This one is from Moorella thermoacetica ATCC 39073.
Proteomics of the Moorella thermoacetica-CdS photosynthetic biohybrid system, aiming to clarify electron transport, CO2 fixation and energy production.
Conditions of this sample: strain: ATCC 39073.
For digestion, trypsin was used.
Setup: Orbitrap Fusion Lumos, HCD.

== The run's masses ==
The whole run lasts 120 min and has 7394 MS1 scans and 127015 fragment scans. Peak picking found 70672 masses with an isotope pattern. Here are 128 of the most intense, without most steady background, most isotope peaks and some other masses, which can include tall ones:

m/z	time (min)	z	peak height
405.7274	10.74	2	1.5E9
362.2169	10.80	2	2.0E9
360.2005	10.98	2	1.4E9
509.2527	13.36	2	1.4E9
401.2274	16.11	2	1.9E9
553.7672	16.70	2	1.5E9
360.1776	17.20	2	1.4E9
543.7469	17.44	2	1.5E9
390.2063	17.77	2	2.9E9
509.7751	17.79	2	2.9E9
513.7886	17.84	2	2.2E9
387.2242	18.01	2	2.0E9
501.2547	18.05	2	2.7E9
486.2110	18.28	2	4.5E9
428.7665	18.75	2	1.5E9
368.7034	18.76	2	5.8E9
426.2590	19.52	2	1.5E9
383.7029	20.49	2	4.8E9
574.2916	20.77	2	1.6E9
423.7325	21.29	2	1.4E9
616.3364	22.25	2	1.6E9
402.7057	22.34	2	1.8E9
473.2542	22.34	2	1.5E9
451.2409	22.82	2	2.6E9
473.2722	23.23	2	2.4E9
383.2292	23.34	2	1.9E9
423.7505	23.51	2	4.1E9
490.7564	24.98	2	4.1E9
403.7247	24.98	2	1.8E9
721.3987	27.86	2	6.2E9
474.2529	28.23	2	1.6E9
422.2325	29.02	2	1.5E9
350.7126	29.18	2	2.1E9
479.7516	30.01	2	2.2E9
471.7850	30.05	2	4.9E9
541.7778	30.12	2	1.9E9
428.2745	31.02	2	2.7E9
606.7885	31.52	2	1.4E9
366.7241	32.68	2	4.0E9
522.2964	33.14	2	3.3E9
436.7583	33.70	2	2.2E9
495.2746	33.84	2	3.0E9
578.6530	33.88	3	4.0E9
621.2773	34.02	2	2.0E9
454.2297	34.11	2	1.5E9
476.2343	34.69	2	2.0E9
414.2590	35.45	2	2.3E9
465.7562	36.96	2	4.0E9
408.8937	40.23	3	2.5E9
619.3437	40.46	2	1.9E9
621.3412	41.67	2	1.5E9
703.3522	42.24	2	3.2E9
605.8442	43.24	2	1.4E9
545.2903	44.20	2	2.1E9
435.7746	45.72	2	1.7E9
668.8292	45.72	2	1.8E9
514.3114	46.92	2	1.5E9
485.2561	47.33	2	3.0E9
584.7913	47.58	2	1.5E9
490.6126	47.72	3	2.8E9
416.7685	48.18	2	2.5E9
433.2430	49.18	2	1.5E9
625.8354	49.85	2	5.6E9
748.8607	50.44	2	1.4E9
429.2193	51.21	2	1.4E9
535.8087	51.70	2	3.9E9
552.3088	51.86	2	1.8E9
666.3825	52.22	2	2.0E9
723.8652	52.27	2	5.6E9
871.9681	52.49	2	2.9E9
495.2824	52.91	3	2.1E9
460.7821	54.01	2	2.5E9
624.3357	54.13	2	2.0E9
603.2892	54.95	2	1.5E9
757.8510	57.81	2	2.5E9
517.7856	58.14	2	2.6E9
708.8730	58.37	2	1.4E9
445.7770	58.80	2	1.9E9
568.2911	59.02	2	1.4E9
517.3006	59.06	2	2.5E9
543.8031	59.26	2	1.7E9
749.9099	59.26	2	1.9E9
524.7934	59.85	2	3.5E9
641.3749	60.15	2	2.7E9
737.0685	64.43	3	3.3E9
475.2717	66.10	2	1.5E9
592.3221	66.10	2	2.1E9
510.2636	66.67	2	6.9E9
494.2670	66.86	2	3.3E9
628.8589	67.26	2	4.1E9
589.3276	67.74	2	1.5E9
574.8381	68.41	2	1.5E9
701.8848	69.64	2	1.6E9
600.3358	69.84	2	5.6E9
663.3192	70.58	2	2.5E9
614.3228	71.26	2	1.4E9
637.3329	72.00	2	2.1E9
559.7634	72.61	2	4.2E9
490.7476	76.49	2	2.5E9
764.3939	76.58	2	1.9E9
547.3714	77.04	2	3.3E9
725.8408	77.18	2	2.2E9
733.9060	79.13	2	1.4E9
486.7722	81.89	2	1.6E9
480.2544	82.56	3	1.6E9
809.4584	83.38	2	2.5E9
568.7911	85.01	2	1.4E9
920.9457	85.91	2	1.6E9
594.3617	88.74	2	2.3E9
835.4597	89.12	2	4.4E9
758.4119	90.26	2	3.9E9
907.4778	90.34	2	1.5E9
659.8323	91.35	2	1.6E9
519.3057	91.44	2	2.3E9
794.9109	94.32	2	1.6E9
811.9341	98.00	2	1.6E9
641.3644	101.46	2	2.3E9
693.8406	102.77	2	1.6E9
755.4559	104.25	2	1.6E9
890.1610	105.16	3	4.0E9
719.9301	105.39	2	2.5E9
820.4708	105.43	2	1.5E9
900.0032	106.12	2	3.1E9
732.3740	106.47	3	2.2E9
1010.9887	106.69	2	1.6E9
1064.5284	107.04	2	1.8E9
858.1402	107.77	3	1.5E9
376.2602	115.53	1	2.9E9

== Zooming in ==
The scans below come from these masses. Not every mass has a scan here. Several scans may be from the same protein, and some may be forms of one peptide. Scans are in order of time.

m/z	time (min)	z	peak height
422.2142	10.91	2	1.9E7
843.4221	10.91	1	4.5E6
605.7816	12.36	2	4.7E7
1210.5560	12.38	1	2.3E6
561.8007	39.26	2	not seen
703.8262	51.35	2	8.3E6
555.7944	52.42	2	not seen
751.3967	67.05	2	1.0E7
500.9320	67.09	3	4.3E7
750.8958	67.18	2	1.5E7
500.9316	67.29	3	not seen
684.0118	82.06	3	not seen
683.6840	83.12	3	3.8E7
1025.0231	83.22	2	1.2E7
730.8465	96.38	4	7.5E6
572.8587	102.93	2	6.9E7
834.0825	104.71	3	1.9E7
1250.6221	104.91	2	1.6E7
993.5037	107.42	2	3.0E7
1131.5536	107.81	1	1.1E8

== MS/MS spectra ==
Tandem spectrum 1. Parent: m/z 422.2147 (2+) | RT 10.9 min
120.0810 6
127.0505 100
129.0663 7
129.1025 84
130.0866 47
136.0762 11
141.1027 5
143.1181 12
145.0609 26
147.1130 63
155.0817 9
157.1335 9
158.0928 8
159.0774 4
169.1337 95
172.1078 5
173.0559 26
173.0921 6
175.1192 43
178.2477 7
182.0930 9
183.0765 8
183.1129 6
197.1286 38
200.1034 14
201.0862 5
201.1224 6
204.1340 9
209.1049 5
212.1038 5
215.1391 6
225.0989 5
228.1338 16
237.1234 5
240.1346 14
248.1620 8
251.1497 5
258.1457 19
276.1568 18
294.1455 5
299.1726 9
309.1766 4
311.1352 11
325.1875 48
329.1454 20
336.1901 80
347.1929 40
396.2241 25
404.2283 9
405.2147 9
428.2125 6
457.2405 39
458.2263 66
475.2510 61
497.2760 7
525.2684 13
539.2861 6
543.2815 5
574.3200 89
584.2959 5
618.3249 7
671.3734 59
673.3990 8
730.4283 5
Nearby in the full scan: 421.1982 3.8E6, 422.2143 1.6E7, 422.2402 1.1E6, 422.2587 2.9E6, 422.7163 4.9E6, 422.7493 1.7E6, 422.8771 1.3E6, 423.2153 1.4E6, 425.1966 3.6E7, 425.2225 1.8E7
Likeliest peptide: GDPVQAEK [0.99]
Source protein: Methyl-accepting chemotaxis sensory transducer (Moth_2029, Q2RGW4)
Annotated peaks:
| m/z | ion |
|---|---|
| 129.1025 | y1-H2O |
| 130.0866 | y1-NH3 |
| 145.0609 | a2 |
| 147.1130 | y1 |
| 169.1337 | int(PV-CO) |
| 172.1078 | int(QA-CO) |
| 173.0559 | b2 |
| 173.0921 | int(AE-CO) |
| 183.0765 | int(AE-H2O) |
| 197.1286 | int(PV) |
| 200.1034 | int(QA) |
| 201.0862 | int(AE) |
| 228.1338 | int(VQ) |
| 258.1457 | y2-H2O |
| 276.1568 | y2 |
| 299.1726 | int(VQA) |
| 311.1352 | int(QAE-H2O) |
| 325.1875 | int(PVQ) |
| 329.1454 | int(QAE) |
| 336.1901 | y6++ |
| 347.1929 | y3 |
| 396.2241 | int(PVQA) |
| 428.2125 | int(VQAE) |
| 457.2405 | y4-H2O |
| 458.2263 | y4-NH3 |
| 475.2510 | y4 |
| 525.2684 | int(PVQAE) |
| 574.3200 | y5 |
| 671.3734 | y6 |

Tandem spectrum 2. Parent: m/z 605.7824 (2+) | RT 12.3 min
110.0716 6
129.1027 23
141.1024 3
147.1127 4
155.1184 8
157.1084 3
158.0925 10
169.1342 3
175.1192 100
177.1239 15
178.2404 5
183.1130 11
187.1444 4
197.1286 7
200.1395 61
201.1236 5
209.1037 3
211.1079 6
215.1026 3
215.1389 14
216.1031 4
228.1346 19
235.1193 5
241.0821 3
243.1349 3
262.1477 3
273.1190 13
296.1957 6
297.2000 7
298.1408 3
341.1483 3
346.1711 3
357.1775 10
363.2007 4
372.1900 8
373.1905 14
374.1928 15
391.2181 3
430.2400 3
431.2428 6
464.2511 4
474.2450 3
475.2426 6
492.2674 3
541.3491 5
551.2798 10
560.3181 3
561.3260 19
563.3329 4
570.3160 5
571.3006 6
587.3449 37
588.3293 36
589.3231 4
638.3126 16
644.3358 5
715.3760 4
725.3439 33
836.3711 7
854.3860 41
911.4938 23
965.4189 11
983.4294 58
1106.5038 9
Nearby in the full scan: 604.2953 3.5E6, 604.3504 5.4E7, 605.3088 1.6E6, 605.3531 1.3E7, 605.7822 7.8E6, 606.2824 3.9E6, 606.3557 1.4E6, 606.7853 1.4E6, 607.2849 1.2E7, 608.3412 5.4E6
Likeliest peptide: NLEESSSTTSR [0.99]
Source protein: Methyl-accepting chemotaxis sensory transducer (Moth_2029, Q2RGW4)
Annotated peaks:
| m/z | ion |
|---|---|
| 157.1084 | y1-H2O |
| 158.0925 | y1-NH3 |
| 175.1192 | y1 |
| 200.1395 | a2 |
| 211.1079 | b2-NH3 |
| 215.1389 | int(LE-CO) |
| 228.1346 | b2 |
| 243.1349 | int(LE) |
| 346.1711 | y3-NH3 |
| 357.1775 | b3 |
| 363.2007 | y3 |
| 464.2511 | y4 |
| 551.2798 | y5 |
| 638.3126 | y6 |
| 725.3439 | y7 |
| 836.3711 | y8-H2O |
| 854.3860 | y8 |
| 965.4189 | y9-H2O |
| 983.4294 | y9 |

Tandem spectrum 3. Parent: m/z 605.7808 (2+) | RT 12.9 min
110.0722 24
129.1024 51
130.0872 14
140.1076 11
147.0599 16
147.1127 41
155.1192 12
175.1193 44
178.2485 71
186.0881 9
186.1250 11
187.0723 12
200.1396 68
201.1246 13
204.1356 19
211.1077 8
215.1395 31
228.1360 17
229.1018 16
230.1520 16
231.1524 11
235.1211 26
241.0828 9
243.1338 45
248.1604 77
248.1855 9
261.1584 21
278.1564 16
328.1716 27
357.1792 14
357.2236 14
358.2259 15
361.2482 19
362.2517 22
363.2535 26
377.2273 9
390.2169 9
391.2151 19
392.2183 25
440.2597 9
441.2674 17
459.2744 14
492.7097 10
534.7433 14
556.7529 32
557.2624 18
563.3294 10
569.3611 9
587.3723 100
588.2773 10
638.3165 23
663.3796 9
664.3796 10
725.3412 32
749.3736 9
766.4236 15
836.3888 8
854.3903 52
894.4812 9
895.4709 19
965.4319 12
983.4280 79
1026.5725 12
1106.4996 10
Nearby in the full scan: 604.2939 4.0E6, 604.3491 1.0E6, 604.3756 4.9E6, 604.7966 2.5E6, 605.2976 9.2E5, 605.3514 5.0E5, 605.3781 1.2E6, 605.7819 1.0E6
The same precursor as scan 2. Recurring here: scan 2's b2, b3, y1, y6, y7, y8 and y9.
Likeliest peptide: NLEESSSTTSR [0.99]
Source protein: Methyl-accepting chemotaxis sensory transducer (Moth_2029, Q2RGW4)
Annotated peaks:
| m/z | ion |
|---|---|
| 175.1193 | y1 |
| 200.1396 | a2 |
| 211.1077 | b2-NH3 |
| 228.1360 | b2 |
| 357.1792 | b3 |
| 638.3165 | y6 |
| 725.3412 | y7 |
| 836.3888 | y8-H2O |
| 854.3903 | y8 |
| 965.4319 | y9-H2O |
| 983.4280 | y9 |

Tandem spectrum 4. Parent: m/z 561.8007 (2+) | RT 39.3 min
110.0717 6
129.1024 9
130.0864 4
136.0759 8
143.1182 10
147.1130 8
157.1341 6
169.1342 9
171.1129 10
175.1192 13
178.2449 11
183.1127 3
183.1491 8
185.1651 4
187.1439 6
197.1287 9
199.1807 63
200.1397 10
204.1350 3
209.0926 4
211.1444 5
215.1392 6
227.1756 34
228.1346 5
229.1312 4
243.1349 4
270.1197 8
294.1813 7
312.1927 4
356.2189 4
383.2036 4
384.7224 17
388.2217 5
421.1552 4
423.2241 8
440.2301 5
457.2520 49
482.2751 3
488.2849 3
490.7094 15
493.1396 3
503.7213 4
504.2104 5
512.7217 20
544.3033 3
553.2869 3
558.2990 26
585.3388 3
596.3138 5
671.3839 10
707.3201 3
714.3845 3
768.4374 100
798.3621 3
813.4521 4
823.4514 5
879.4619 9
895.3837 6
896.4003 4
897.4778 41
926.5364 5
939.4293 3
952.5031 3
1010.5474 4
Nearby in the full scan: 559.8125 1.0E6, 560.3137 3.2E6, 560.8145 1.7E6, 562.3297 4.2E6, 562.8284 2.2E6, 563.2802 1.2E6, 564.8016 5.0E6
Likeliest peptide: VAENINVLHN [0.75]
Source protein: Methyl-accepting chemotaxis sensory transducer (Moth_2029, Q2RGW4), if the peptide is right
Annotated peaks:
| m/z | ion |
|---|---|
| 110.0717 | imm H |
| 143.1182 | a2 |
| 171.1129 | b2 |
| 270.1197 | y2 |
| 383.2036 | y3 |
| 482.2751 | y4 |
| 553.2869 | parent-NH3++ |
| 596.3138 | y5 |
| 823.4514 | y7 |

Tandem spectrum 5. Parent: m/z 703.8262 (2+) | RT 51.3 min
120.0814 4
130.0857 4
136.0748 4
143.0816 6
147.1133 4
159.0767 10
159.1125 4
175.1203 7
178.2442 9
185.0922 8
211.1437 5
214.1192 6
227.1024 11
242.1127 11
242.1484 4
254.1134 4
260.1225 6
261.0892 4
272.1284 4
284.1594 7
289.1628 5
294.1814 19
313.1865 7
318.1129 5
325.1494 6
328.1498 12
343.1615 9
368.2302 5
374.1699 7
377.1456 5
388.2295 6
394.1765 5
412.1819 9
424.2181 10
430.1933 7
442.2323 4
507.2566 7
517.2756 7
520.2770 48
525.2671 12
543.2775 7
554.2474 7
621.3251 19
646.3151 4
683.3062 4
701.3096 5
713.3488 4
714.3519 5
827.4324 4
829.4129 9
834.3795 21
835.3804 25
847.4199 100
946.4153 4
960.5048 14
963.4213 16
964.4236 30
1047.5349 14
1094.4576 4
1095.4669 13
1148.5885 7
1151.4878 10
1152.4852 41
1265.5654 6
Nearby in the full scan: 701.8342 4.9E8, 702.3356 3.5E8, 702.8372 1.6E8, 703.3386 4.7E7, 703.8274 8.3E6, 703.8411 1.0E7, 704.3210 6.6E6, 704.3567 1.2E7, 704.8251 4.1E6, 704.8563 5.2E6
Likeliest peptide: AALGMEMGEEVNR [0.90]
Source protein: Methyl-accepting chemotaxis sensory transducer (Moth_2029, Q2RGW4)
Annotated peaks:
| m/z | ion |
|---|---|
| 143.0816 | b2 |
| 175.1203 | y1 |
| 289.1628 | y2 |
| 313.1865 | b4 |
| 343.1615 | y6-H2O++ |
| 388.2295 | y3 |
| 517.2756 | y4 |
| 646.3151 | y5 |
| 834.3795 | y7 |
| 963.4213 | y8 |
| 1094.4576 | y9 |
| 1151.4878 | y10 |
Likely co-fragmented peptide: TGTTSLPETPEFK [z=2] - y1 147.1133, b2 159.0767, b3 260.1225, y2 294.1814, y4 520.2770, y5 621.3251, y7 847.4199, y8 960.5048, y9 1047.5349, y10 1148.5885

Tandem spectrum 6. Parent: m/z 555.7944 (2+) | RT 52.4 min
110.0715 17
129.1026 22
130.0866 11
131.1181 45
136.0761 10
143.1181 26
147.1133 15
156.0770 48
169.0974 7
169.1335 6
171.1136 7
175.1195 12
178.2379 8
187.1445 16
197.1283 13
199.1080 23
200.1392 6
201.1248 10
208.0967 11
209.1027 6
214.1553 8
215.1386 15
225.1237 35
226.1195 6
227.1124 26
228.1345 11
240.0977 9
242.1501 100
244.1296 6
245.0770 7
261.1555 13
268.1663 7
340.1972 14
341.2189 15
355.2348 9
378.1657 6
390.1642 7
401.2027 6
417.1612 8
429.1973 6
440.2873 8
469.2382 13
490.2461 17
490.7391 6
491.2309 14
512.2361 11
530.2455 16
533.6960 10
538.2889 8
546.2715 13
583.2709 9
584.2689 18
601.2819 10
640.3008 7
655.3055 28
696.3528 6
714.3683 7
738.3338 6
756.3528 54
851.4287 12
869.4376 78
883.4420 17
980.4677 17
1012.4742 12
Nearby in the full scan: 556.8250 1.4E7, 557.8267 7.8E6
Likeliest peptide: LQLTADELAH [0.99]
Source protein: Methyl-accepting chemotaxis sensory transducer (Moth_2029, Q2RGW4)
Annotated peaks:
| m/z | ion |
|---|---|
| 110.0715 | imm H |
| 156.0770 | y1 |
| 187.1445 | int(LT-CO) |
| 197.1283 | int(LT-H2O) |
| 209.1027 | y2-H2O |
| 214.1553 | a2 |
| 215.1386 | int(LT) |
| 225.1237 | b2-NH3 |
| 227.1124 | y2 |
| 242.1501 | b2 |
| 245.0770 | int(DE) |
| 340.1972 | y3 |
| 355.2348 | b3 |
| 401.2027 | int(LTAD) |
| 417.1612 | int(TADE) |
| 429.1973 | int(ADEL) |
| 469.2382 | y4 |
| 490.2461 | y9-H2O++ |
| 490.7391 | y9-NH3++ |
| 584.2689 | y5 |
| 655.3055 | y6 |
| 756.3528 | y7 |
| 851.4287 | y8-H2O |
| 869.4376 | y8 |
| 980.4677 | y9-NH3 |

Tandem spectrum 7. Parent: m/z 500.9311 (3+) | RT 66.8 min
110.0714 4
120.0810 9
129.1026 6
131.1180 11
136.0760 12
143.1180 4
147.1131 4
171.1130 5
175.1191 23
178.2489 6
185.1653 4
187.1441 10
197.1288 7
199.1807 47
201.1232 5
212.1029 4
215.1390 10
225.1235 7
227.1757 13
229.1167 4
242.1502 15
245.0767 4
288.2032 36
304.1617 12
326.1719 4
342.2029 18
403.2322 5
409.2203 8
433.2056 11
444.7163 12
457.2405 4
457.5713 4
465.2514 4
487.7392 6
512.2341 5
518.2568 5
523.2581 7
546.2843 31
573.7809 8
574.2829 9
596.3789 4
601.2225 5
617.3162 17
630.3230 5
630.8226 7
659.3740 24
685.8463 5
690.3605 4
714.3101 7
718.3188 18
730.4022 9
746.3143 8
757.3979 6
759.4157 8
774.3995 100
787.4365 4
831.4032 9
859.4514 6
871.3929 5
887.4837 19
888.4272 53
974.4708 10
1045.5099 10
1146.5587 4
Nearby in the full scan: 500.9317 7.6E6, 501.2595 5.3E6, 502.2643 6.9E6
Against scan 6, the neutral mass is about 390.20 Da heavier. Recurring here: scan 6's b2. Shifted by that mass: scan 6's y1 to 546.2843 (y4 here), y2 to 617.3162 (y5 here), y3 to 730.4022 (y6 here), y4 to 859.4514 (y7 here), y5 to 974.4708 (y8 here).
Likeliest peptide: LQLTADELAHFSR [0.99]
Source protein: Methyl-accepting chemotaxis sensory transducer (Moth_2029, Q2RGW4)
Annotated peaks:
| m/z | ion |
|---|---|
| 110.0714 | imm H |
| 120.0810 | imm F |
| 175.1191 | y1 |
| 225.1235 | b2-NH3 |
| 242.1502 | b2 |
| 409.2203 | y3 |
| 487.7392 | y8++ |
| 523.2581 | y9++ |
| 546.2843 | y4 |
| 573.7809 | y10++ |
| 574.2829 | y10++ M+1 |
| 617.3162 | y5 |
| 630.3230 | y11++ |
| 630.8226 | y11++ M+1 |
| 685.8463 | y12-NH3++ |
| 730.4022 | y6 |
| 859.4514 | y7 |
| 974.4708 | y8 |
| 1045.5099 | y9 |
| 1146.5587 | y10 |
Likely co-fragmented peptide: LLDLIEER [z=2] - b2 227.1757, y2 304.1617, b3 342.2029, y3 433.2056, y5 659.3740, y6 774.3995, y7 887.4837

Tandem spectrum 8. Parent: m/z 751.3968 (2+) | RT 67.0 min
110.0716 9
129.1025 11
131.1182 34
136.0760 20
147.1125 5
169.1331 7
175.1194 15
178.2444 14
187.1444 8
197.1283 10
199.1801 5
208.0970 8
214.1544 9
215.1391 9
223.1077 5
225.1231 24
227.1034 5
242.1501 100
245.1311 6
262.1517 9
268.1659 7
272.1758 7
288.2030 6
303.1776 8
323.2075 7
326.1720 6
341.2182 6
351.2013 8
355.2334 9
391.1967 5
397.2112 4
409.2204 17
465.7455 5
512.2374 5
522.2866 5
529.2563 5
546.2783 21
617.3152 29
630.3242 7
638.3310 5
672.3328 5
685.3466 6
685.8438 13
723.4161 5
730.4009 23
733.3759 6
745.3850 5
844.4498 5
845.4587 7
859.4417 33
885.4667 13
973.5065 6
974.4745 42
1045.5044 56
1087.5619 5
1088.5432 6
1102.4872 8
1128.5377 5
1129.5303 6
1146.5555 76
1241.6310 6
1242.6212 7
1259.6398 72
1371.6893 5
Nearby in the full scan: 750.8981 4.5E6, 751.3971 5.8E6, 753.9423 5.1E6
Likeliest peptide: LQLTADELAHFSR isolated at M+1 [0.99]
Source protein: Methyl-accepting chemotaxis sensory transducer (Moth_2029, Q2RGW4)
Annotated peaks:
| m/z | ion |
|---|---|
| 110.0716 | imm H |
| 175.1194 | y1 |
| 187.1444 | int(LT-CO) |
| 197.1283 | int(LT-H2O) |
| 214.1544 | a2 |
| 215.1391 | int(LT) |
| 225.1231 | b2-NH3 |
| 242.1501 | b2 |
| 262.1517 | y2 |
| 355.2334 | b3 |
| 409.2204 | y3 |
| 529.2563 | y4-NH3 |
| 546.2783 | y4 |
| 617.3152 | y5 |
| 630.3242 | y11++ |
| 685.3466 | y12-H2O++ |
| 685.8438 | y12-NH3++ |
| 730.4009 | y6 |
| 859.4417 | y7 |
| 974.4745 | y8 |
| 1045.5044 | y9 |
| 1128.5377 | y10-H2O |
| 1129.5303 | y10-NH3 |
| 1146.5555 | y10 |
| 1241.6310 | y11-H2O |
| 1242.6212 | y11-NH3 |
| 1259.6398 | y11 |

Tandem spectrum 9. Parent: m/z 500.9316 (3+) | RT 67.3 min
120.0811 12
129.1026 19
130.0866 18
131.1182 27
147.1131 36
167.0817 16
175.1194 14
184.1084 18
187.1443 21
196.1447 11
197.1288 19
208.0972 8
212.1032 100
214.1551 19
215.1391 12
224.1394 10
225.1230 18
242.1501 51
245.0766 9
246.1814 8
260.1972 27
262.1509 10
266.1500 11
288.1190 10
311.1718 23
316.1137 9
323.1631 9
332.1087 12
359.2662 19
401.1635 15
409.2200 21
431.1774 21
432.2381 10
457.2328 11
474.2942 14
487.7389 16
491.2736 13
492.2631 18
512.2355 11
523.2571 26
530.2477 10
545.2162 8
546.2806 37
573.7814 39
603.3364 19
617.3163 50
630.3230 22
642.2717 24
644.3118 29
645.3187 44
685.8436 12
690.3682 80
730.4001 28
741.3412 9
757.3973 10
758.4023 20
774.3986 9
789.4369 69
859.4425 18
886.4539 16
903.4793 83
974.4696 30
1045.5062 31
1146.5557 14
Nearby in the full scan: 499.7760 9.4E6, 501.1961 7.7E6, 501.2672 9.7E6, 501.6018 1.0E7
Same precursor as scan 7 and at about the same time. The peaks in common include that scan's y7, y8, y8++, y9, y9++, y10, y10++ and y11++.
Likeliest peptide: LQLTADELAHFSR [0.99]
Source protein: Methyl-accepting chemotaxis sensory transducer (Moth_2029, Q2RGW4)
Annotated peaks:
| m/z | ion |
|---|---|
| 120.0811 | imm F |
| 175.1194 | y1 |
| 214.1551 | a2 |
| 224.1394 | b2-H2O |
| 225.1230 | b2-NH3 |
| 242.1501 | b2 |
| 262.1509 | y2 |
| 288.1190 | int(TAD) |
| 316.1137 | int(ADE) |
| 409.2200 | y3 |
| 487.7389 | y8++ |
| 523.2571 | y9++ |
| 546.2806 | y4 |
| 573.7814 | y10++ |
| 617.3163 | y5 |
| 630.3230 | y11++ |
| 685.8436 | y12-NH3++ |
| 730.4001 | y6 |
| 859.4425 | y7 |
| 974.4696 | y8 |
| 1045.5062 | y9 |
| 1146.5557 | y10 |

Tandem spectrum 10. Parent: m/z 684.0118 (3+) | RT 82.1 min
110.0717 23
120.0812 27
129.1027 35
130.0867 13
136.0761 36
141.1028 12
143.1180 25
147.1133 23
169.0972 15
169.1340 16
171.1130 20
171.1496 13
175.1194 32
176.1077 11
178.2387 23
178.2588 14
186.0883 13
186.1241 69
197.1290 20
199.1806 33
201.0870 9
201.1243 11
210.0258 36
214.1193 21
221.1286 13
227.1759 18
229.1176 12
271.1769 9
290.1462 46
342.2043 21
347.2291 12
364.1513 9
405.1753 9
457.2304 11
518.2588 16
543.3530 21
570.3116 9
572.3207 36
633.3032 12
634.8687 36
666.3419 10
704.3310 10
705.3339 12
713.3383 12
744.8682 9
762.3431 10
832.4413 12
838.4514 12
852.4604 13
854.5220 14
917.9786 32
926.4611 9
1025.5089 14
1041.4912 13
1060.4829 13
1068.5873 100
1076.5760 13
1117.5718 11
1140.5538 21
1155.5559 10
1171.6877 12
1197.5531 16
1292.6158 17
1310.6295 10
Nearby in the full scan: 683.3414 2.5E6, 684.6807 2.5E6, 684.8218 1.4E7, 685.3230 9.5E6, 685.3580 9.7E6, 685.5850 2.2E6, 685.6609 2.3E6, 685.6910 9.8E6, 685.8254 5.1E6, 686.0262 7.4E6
Likeliest peptide: VAENINVLHNLAEDIN[+0.9840]DR [0.90]
Source protein: Methyl-accepting chemotaxis sensory transducer (Moth_2029, Q2RGW4)
Annotated peaks:
| m/z | ion |
|---|---|
| 110.0717 | imm H |
| 143.1180 | a2 |
| 171.1130 | b2 |
| 175.1194 | y1 |
| 290.1462 | y2 |
| 405.1753 | y3 |
| 518.2588 | y4 |
| 1025.5089 | parent++ |
| 1060.4829 | y9 |
| 1197.5531 | y10 |
| 1292.6158 | y11-H2O |
| 1310.6295 | y11 |

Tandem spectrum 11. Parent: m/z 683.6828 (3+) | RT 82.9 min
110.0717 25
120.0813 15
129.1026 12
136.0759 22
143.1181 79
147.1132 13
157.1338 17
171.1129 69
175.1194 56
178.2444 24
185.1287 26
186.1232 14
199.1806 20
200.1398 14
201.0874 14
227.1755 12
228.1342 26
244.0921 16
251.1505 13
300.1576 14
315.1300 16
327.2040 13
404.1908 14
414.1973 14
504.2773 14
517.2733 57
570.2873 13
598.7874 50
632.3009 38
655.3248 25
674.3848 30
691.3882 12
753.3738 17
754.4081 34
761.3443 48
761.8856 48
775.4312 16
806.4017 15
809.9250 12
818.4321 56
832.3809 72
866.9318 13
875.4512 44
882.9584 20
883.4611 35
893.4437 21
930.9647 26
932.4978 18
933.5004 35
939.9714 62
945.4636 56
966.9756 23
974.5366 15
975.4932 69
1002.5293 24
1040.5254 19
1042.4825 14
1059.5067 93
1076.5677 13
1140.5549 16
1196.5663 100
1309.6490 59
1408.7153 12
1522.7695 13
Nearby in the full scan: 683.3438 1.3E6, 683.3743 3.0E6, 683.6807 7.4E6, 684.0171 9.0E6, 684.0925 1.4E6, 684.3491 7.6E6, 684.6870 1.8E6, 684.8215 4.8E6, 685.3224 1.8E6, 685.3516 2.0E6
Relative to scan 10, the neutral mass is about 0.99 Da lighter. Shared peaks include that scan's b2 and y1. Moved by the same mass: that scan's y3 to 404.1908, y4 to 517.2733, y9 to 1059.5067, y10 to 1196.5663, y11 to 1309.6490.
Likeliest peptide: VAENINVLHNLAEDINDR [0.99]
Source protein: Methyl-accepting chemotaxis sensory transducer (Moth_2029, Q2RGW4)
Annotated peaks:
| m/z | ion |
|---|---|
| 110.0717 | imm H |
| 143.1181 | a2 |
| 157.1338 | int(LA-CO) |
| 171.1129 | b2 |
| 175.1194 | y1 |
| 185.1287 | int(LA) |
| 200.1398 | int(NI-CO) |
| 201.0874 | int(AE) |
| 228.1342 | int(NI) |
| 244.0921 | int(EN) |
| 251.1505 | int(LH) |
| 300.1576 | b3 |
| 315.1300 | int(AEN) |
| 327.2040 | int(INV) |
| 404.1908 | y3 |
| 414.1973 | b4 |
| 517.2733 | y4 |
| 598.7874 | y10++ |
| 632.3009 | y5 |
| 655.3248 | y11++ |
| 753.3738 | y13-NH3++ |
| 761.3443 | y6 |
| 761.8856 | y13++ |
| 818.4321 | y14++ |
| 832.3809 | y7 |
| 866.9318 | y15-NH3++ |
| 875.4512 | y15++ |
| 930.9647 | y16-H2O++ |
| 939.9714 | y16++ |
| 945.4636 | y8 |
| 966.9756 | y17-NH3++ |
| 975.4932 | y17++ |
| 1042.4825 | y9-NH3 |
| 1059.5067 | y9 |
| 1196.5663 | y10 |
| 1309.6490 | y11 |
| 1408.7153 | y12 |
| 1522.7695 | y13 |

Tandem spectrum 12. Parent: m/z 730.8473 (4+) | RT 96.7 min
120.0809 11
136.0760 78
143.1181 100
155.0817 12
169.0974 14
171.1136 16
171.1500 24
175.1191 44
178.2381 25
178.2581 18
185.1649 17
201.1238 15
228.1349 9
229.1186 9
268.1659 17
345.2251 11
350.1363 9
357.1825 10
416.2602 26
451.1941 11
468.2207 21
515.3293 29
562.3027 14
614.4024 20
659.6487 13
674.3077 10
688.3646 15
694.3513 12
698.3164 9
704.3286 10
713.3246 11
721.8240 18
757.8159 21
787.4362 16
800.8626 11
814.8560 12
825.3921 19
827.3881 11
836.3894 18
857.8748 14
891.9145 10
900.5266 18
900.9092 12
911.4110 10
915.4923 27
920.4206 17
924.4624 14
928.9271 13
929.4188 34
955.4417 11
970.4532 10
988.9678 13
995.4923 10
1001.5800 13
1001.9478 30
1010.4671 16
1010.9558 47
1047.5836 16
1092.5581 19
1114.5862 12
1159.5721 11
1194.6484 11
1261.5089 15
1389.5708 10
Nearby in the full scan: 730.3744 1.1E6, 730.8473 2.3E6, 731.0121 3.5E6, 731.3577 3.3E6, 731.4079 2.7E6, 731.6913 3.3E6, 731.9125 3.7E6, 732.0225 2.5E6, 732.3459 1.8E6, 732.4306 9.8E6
Likeliest peptide: none found

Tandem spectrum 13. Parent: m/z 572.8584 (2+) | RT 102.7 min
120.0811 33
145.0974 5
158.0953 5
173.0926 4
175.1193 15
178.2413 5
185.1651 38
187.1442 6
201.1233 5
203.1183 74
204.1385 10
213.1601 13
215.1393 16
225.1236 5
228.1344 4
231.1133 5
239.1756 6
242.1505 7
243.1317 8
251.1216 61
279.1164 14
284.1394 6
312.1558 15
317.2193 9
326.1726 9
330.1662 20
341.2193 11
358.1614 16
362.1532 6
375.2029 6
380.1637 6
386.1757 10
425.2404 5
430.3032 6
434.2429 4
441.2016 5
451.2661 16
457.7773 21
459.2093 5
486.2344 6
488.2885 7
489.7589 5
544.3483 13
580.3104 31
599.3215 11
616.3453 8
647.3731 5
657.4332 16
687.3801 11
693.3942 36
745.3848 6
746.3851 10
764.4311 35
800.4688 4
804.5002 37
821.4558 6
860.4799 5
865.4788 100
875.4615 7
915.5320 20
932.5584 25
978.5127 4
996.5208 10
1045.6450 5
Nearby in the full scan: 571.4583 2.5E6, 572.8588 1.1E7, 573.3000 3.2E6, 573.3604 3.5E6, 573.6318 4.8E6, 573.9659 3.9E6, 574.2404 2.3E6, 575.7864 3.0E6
Likeliest peptide: VLQFLNLLGK [0.99]
Source protein: Methyl-accepting chemotaxis sensory transducer (Moth_2029, Q2RGW4)
Annotated peaks:
| m/z | ion |
|---|---|
| 120.0811 | imm F |
| 185.1651 | a2 |
| 213.1601 | b2 |
| 317.2193 | y3 |
| 341.2193 | b3 |
| 375.2029 | int(FLN) |
| 430.3032 | y4 |
| 488.2885 | b4 |
| 544.3483 | y5 |
| 657.4332 | y6 |
| 804.5002 | y7 |
| 915.5320 | y8-NH3 |
| 932.5584 | y8 |
| 1045.6450 | y9 |

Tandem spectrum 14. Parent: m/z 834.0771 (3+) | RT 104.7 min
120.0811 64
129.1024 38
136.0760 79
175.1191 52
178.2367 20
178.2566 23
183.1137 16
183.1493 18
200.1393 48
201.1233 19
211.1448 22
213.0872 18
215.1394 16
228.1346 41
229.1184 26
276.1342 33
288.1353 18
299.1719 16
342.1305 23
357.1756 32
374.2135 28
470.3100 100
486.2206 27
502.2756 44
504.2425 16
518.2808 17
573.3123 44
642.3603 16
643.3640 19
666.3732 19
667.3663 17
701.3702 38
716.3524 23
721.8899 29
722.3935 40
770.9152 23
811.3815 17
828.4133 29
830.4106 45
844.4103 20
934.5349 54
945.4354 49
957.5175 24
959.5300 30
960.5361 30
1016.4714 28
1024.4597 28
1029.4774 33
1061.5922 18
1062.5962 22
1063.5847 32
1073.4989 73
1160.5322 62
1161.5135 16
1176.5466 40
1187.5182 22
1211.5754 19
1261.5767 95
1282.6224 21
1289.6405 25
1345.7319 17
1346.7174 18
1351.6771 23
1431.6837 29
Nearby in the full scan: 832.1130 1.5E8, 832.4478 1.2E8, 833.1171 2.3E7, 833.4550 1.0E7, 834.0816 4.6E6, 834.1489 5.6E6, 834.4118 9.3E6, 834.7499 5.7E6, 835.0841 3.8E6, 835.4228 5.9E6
Likeliest peptide: NLEEVTAAIQGITSGADEQAGAAQR [0.90]
Source protein: Methyl-accepting chemotaxis sensory transducer (Moth_2029, Q2RGW4)
Annotated peaks:
| m/z | ion |
|---|---|
| 175.1191 | y1 |
| 200.1393 | a2 |
| 228.1346 | b2 |
| 299.1719 | int(IQG) |
| 357.1756 | b3 |
| 374.2135 | y3 |
| 486.2206 | b4 |
| 502.2756 | y5 |
| 573.3123 | y6 |
| 701.3702 | y7 |
| 716.3524 | y15++ |
| 811.3815 | b8-NH3 |
| 828.4133 | b8 |
| 830.4106 | y8 |
| 945.4354 | y9 |
| 1016.4714 | y10 |
| 1073.4989 | y11 |
| 1160.5322 | y12 |
| 1261.5767 | y13 |
| 1431.6837 | y15 |

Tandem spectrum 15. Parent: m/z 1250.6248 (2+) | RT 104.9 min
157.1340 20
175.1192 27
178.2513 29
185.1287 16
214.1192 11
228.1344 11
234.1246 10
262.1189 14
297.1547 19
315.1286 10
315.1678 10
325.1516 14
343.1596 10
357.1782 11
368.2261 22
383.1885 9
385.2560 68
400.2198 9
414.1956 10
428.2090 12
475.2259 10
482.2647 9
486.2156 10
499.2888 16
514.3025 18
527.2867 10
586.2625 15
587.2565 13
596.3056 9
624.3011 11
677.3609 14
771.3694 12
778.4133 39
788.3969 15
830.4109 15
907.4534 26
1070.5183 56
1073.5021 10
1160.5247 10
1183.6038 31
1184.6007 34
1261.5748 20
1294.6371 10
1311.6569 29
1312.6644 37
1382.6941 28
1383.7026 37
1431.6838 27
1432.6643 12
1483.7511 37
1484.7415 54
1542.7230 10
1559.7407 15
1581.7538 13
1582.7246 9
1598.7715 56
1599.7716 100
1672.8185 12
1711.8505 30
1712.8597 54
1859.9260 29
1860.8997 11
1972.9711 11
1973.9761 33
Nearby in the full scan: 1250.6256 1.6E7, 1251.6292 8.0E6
The same neutral mass as scan 14, in a different charge state and at about the same time. Recurring here: scan 14's b3, b4, y1, y8, y11, y12, y13 and y15.
Likeliest peptide: NLEEVTAAIQGITSGADEQAGAAQR [0.98]
Source protein: Methyl-accepting chemotaxis sensory transducer (Moth_2029, Q2RGW4)
Annotated peaks:
| m/z | ion |
|---|---|
| 175.1192 | y1 |
| 228.1344 | b2 |
| 357.1782 | b3 |
| 486.2156 | b4 |
| 771.3694 | y16-H2O++ |
| 830.4109 | y8 |
| 1073.5021 | y11 |
| 1160.5247 | y12 |
| 1184.6007 | y24-H2O++ |
| 1261.5748 | y13 |
| 1431.6838 | y15 |
| 1484.7415 | b15 |
| 1542.7230 | y16-NH3 |
| 1559.7407 | y16 |
| 1672.8185 | y17 |
Likely co-fragmented peptide: ALEGGVNFIDTAQIYETYEPIR [z=2] - b2 185.1287, y3 385.2560, y5 677.3609, y6 778.4133, b8 788.3969, y7 907.4534, y8 1070.5183, y9 1183.6038, y10 1311.6569, y11 1382.6941, y12 1483.7511, y13 1598.7715, y14 1711.8505, y16 1972.9711

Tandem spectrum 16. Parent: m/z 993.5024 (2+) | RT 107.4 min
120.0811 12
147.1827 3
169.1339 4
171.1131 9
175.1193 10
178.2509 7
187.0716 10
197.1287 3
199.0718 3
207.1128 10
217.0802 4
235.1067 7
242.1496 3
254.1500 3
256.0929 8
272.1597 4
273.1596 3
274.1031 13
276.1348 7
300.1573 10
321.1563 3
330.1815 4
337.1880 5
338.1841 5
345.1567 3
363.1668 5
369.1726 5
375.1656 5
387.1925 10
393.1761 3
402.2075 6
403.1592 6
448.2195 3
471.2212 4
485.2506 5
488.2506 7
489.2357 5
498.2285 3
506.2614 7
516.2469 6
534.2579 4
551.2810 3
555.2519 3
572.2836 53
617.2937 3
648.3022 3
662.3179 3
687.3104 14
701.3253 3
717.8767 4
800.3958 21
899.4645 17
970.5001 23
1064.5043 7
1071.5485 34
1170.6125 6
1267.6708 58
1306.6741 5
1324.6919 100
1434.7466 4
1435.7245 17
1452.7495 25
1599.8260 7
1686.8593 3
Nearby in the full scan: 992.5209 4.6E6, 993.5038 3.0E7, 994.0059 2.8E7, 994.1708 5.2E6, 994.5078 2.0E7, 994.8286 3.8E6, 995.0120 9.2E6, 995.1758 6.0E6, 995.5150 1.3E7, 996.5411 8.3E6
Likeliest peptide: LGESFQGPVTAVLDSFYR [0.99]
Source protein: Methyl-accepting chemotaxis sensory transducer (Moth_2029, Q2RGW4)
Annotated peaks:
| m/z | ion |
|---|---|
| 120.0811 | imm F |
| 169.1339 | int(PV-CO) |
| 171.1131 | b2 |
| 175.1193 | y1 |
| 187.0716 | int(GE) |
| 197.1287 | int(PV) |
| 199.0718 | int(ES-H2O) |
| 207.1128 | int(SF-CO) |
| 217.0802 | int(ES) |
| 235.1067 | int(SF) |
| 254.1500 | int(GPV) |
| 256.0929 | int(GES-H2O) |
| 272.1597 | a3 |
| 274.1031 | int(GES) |
| 276.1348 | int(FQ) |
| 300.1573 | b3 |
| 321.1563 | y2-NH3 |
| 338.1841 | y2 |
| 345.1567 | int(SFQ-H2O) |
| 363.1668 | int(SFQ) |
| 387.1925 | b4 |
| 485.2506 | y3 |
| 506.2614 | a5 |
| 516.2469 | b5-H2O |
| 534.2579 | b5 |
| 555.2519 | y4-NH3 |
| 572.2836 | y4 |
| 662.3179 | b6 |
| 687.3104 | y5 |
| 701.3253 | b7-H2O |
| 717.8767 | y13-H2O++ |
| 800.3958 | y6 |
| 899.4645 | y7 |
| 970.5001 | y8 |
| 1071.5485 | y9 |
| 1170.6125 | y10 |
| 1267.6708 | y11 |
| 1306.6741 | y12-H2O |
| 1324.6919 | y12 |
| 1434.7466 | y13-H2O |
| 1435.7245 | y13-NH3 |
| 1452.7495 | y13 |
| 1599.8260 | y14 |
| 1686.8593 | y15 |

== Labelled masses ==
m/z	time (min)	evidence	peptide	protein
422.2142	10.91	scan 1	GDPVQAEK	Methyl-accepting chemotaxis sensory transducer (Q2RGW4)
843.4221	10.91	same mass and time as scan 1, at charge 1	GDPVQAEK	Methyl-accepting chemotaxis sensory transducer (Q2RGW4)
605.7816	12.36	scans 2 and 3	NLEESSSTTSR	Methyl-accepting chemotaxis sensory transducer (Q2RGW4)
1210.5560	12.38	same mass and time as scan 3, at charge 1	NLEESSSTTSR	Methyl-accepting chemotaxis sensory transducer (Q2RGW4)
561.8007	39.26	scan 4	VAENINVLHN (uncertain)	Methyl-accepting chemotaxis sensory transducer (Q2RGW4), if the peptide is right
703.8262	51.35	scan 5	AALGMEMGEEVNR	Methyl-accepting chemotaxis sensory transducer (Q2RGW4)
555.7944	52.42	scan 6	LQLTADELAH	Methyl-accepting chemotaxis sensory transducer (Q2RGW4)
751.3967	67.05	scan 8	LQLTADELAHFSR isolated at M+1	Methyl-accepting chemotaxis sensory transducer (Q2RGW4)
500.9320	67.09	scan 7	LQLTADELAHFSR	Methyl-accepting chemotaxis sensory transducer (Q2RGW4)
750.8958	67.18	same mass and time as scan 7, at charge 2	LQLTADELAHFSR	Methyl-accepting chemotaxis sensory transducer (Q2RGW4)
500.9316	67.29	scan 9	LQLTADELAHFSR	Methyl-accepting chemotaxis sensory transducer (Q2RGW4)
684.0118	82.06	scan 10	VAENINVLHNLAEDIN[+0.9840]DR	Methyl-accepting chemotaxis sensory transducer (Q2RGW4)
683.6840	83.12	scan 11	VAENINVLHNLAEDINDR	Methyl-accepting chemotaxis sensory transducer (Q2RGW4)
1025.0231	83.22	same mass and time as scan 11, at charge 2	VAENINVLHNLAEDINDR	Methyl-accepting chemotaxis sensory transducer (Q2RGW4)
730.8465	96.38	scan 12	unknown	-
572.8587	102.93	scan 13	VLQFLNLLGK	Methyl-accepting chemotaxis sensory transducer (Q2RGW4)
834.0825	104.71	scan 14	NLEEVTAAIQGITSGADEQAGAAQR	Methyl-accepting chemotaxis sensory transducer (Q2RGW4)
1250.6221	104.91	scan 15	NLEEVTAAIQGITSGADEQAGAAQR	Methyl-accepting chemotaxis sensory transducer (Q2RGW4)
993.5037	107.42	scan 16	LGESFQGPVTAVLDSFYR	Methyl-accepting chemotaxis sensory transducer (Q2RGW4)
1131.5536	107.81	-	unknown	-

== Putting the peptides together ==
- Scans 1, 2, 3, 5, 6, 7, 8, 9, 10, 11, 13, 14, 15 and 16: 9 peptides of Methyl-accepting chemotaxis sensory transducer (Moth_2029, Q2RGW4). These scans cover residues 73-90, 97-114 and 119-198 of its 552 residues. Scan 4 may belong here too.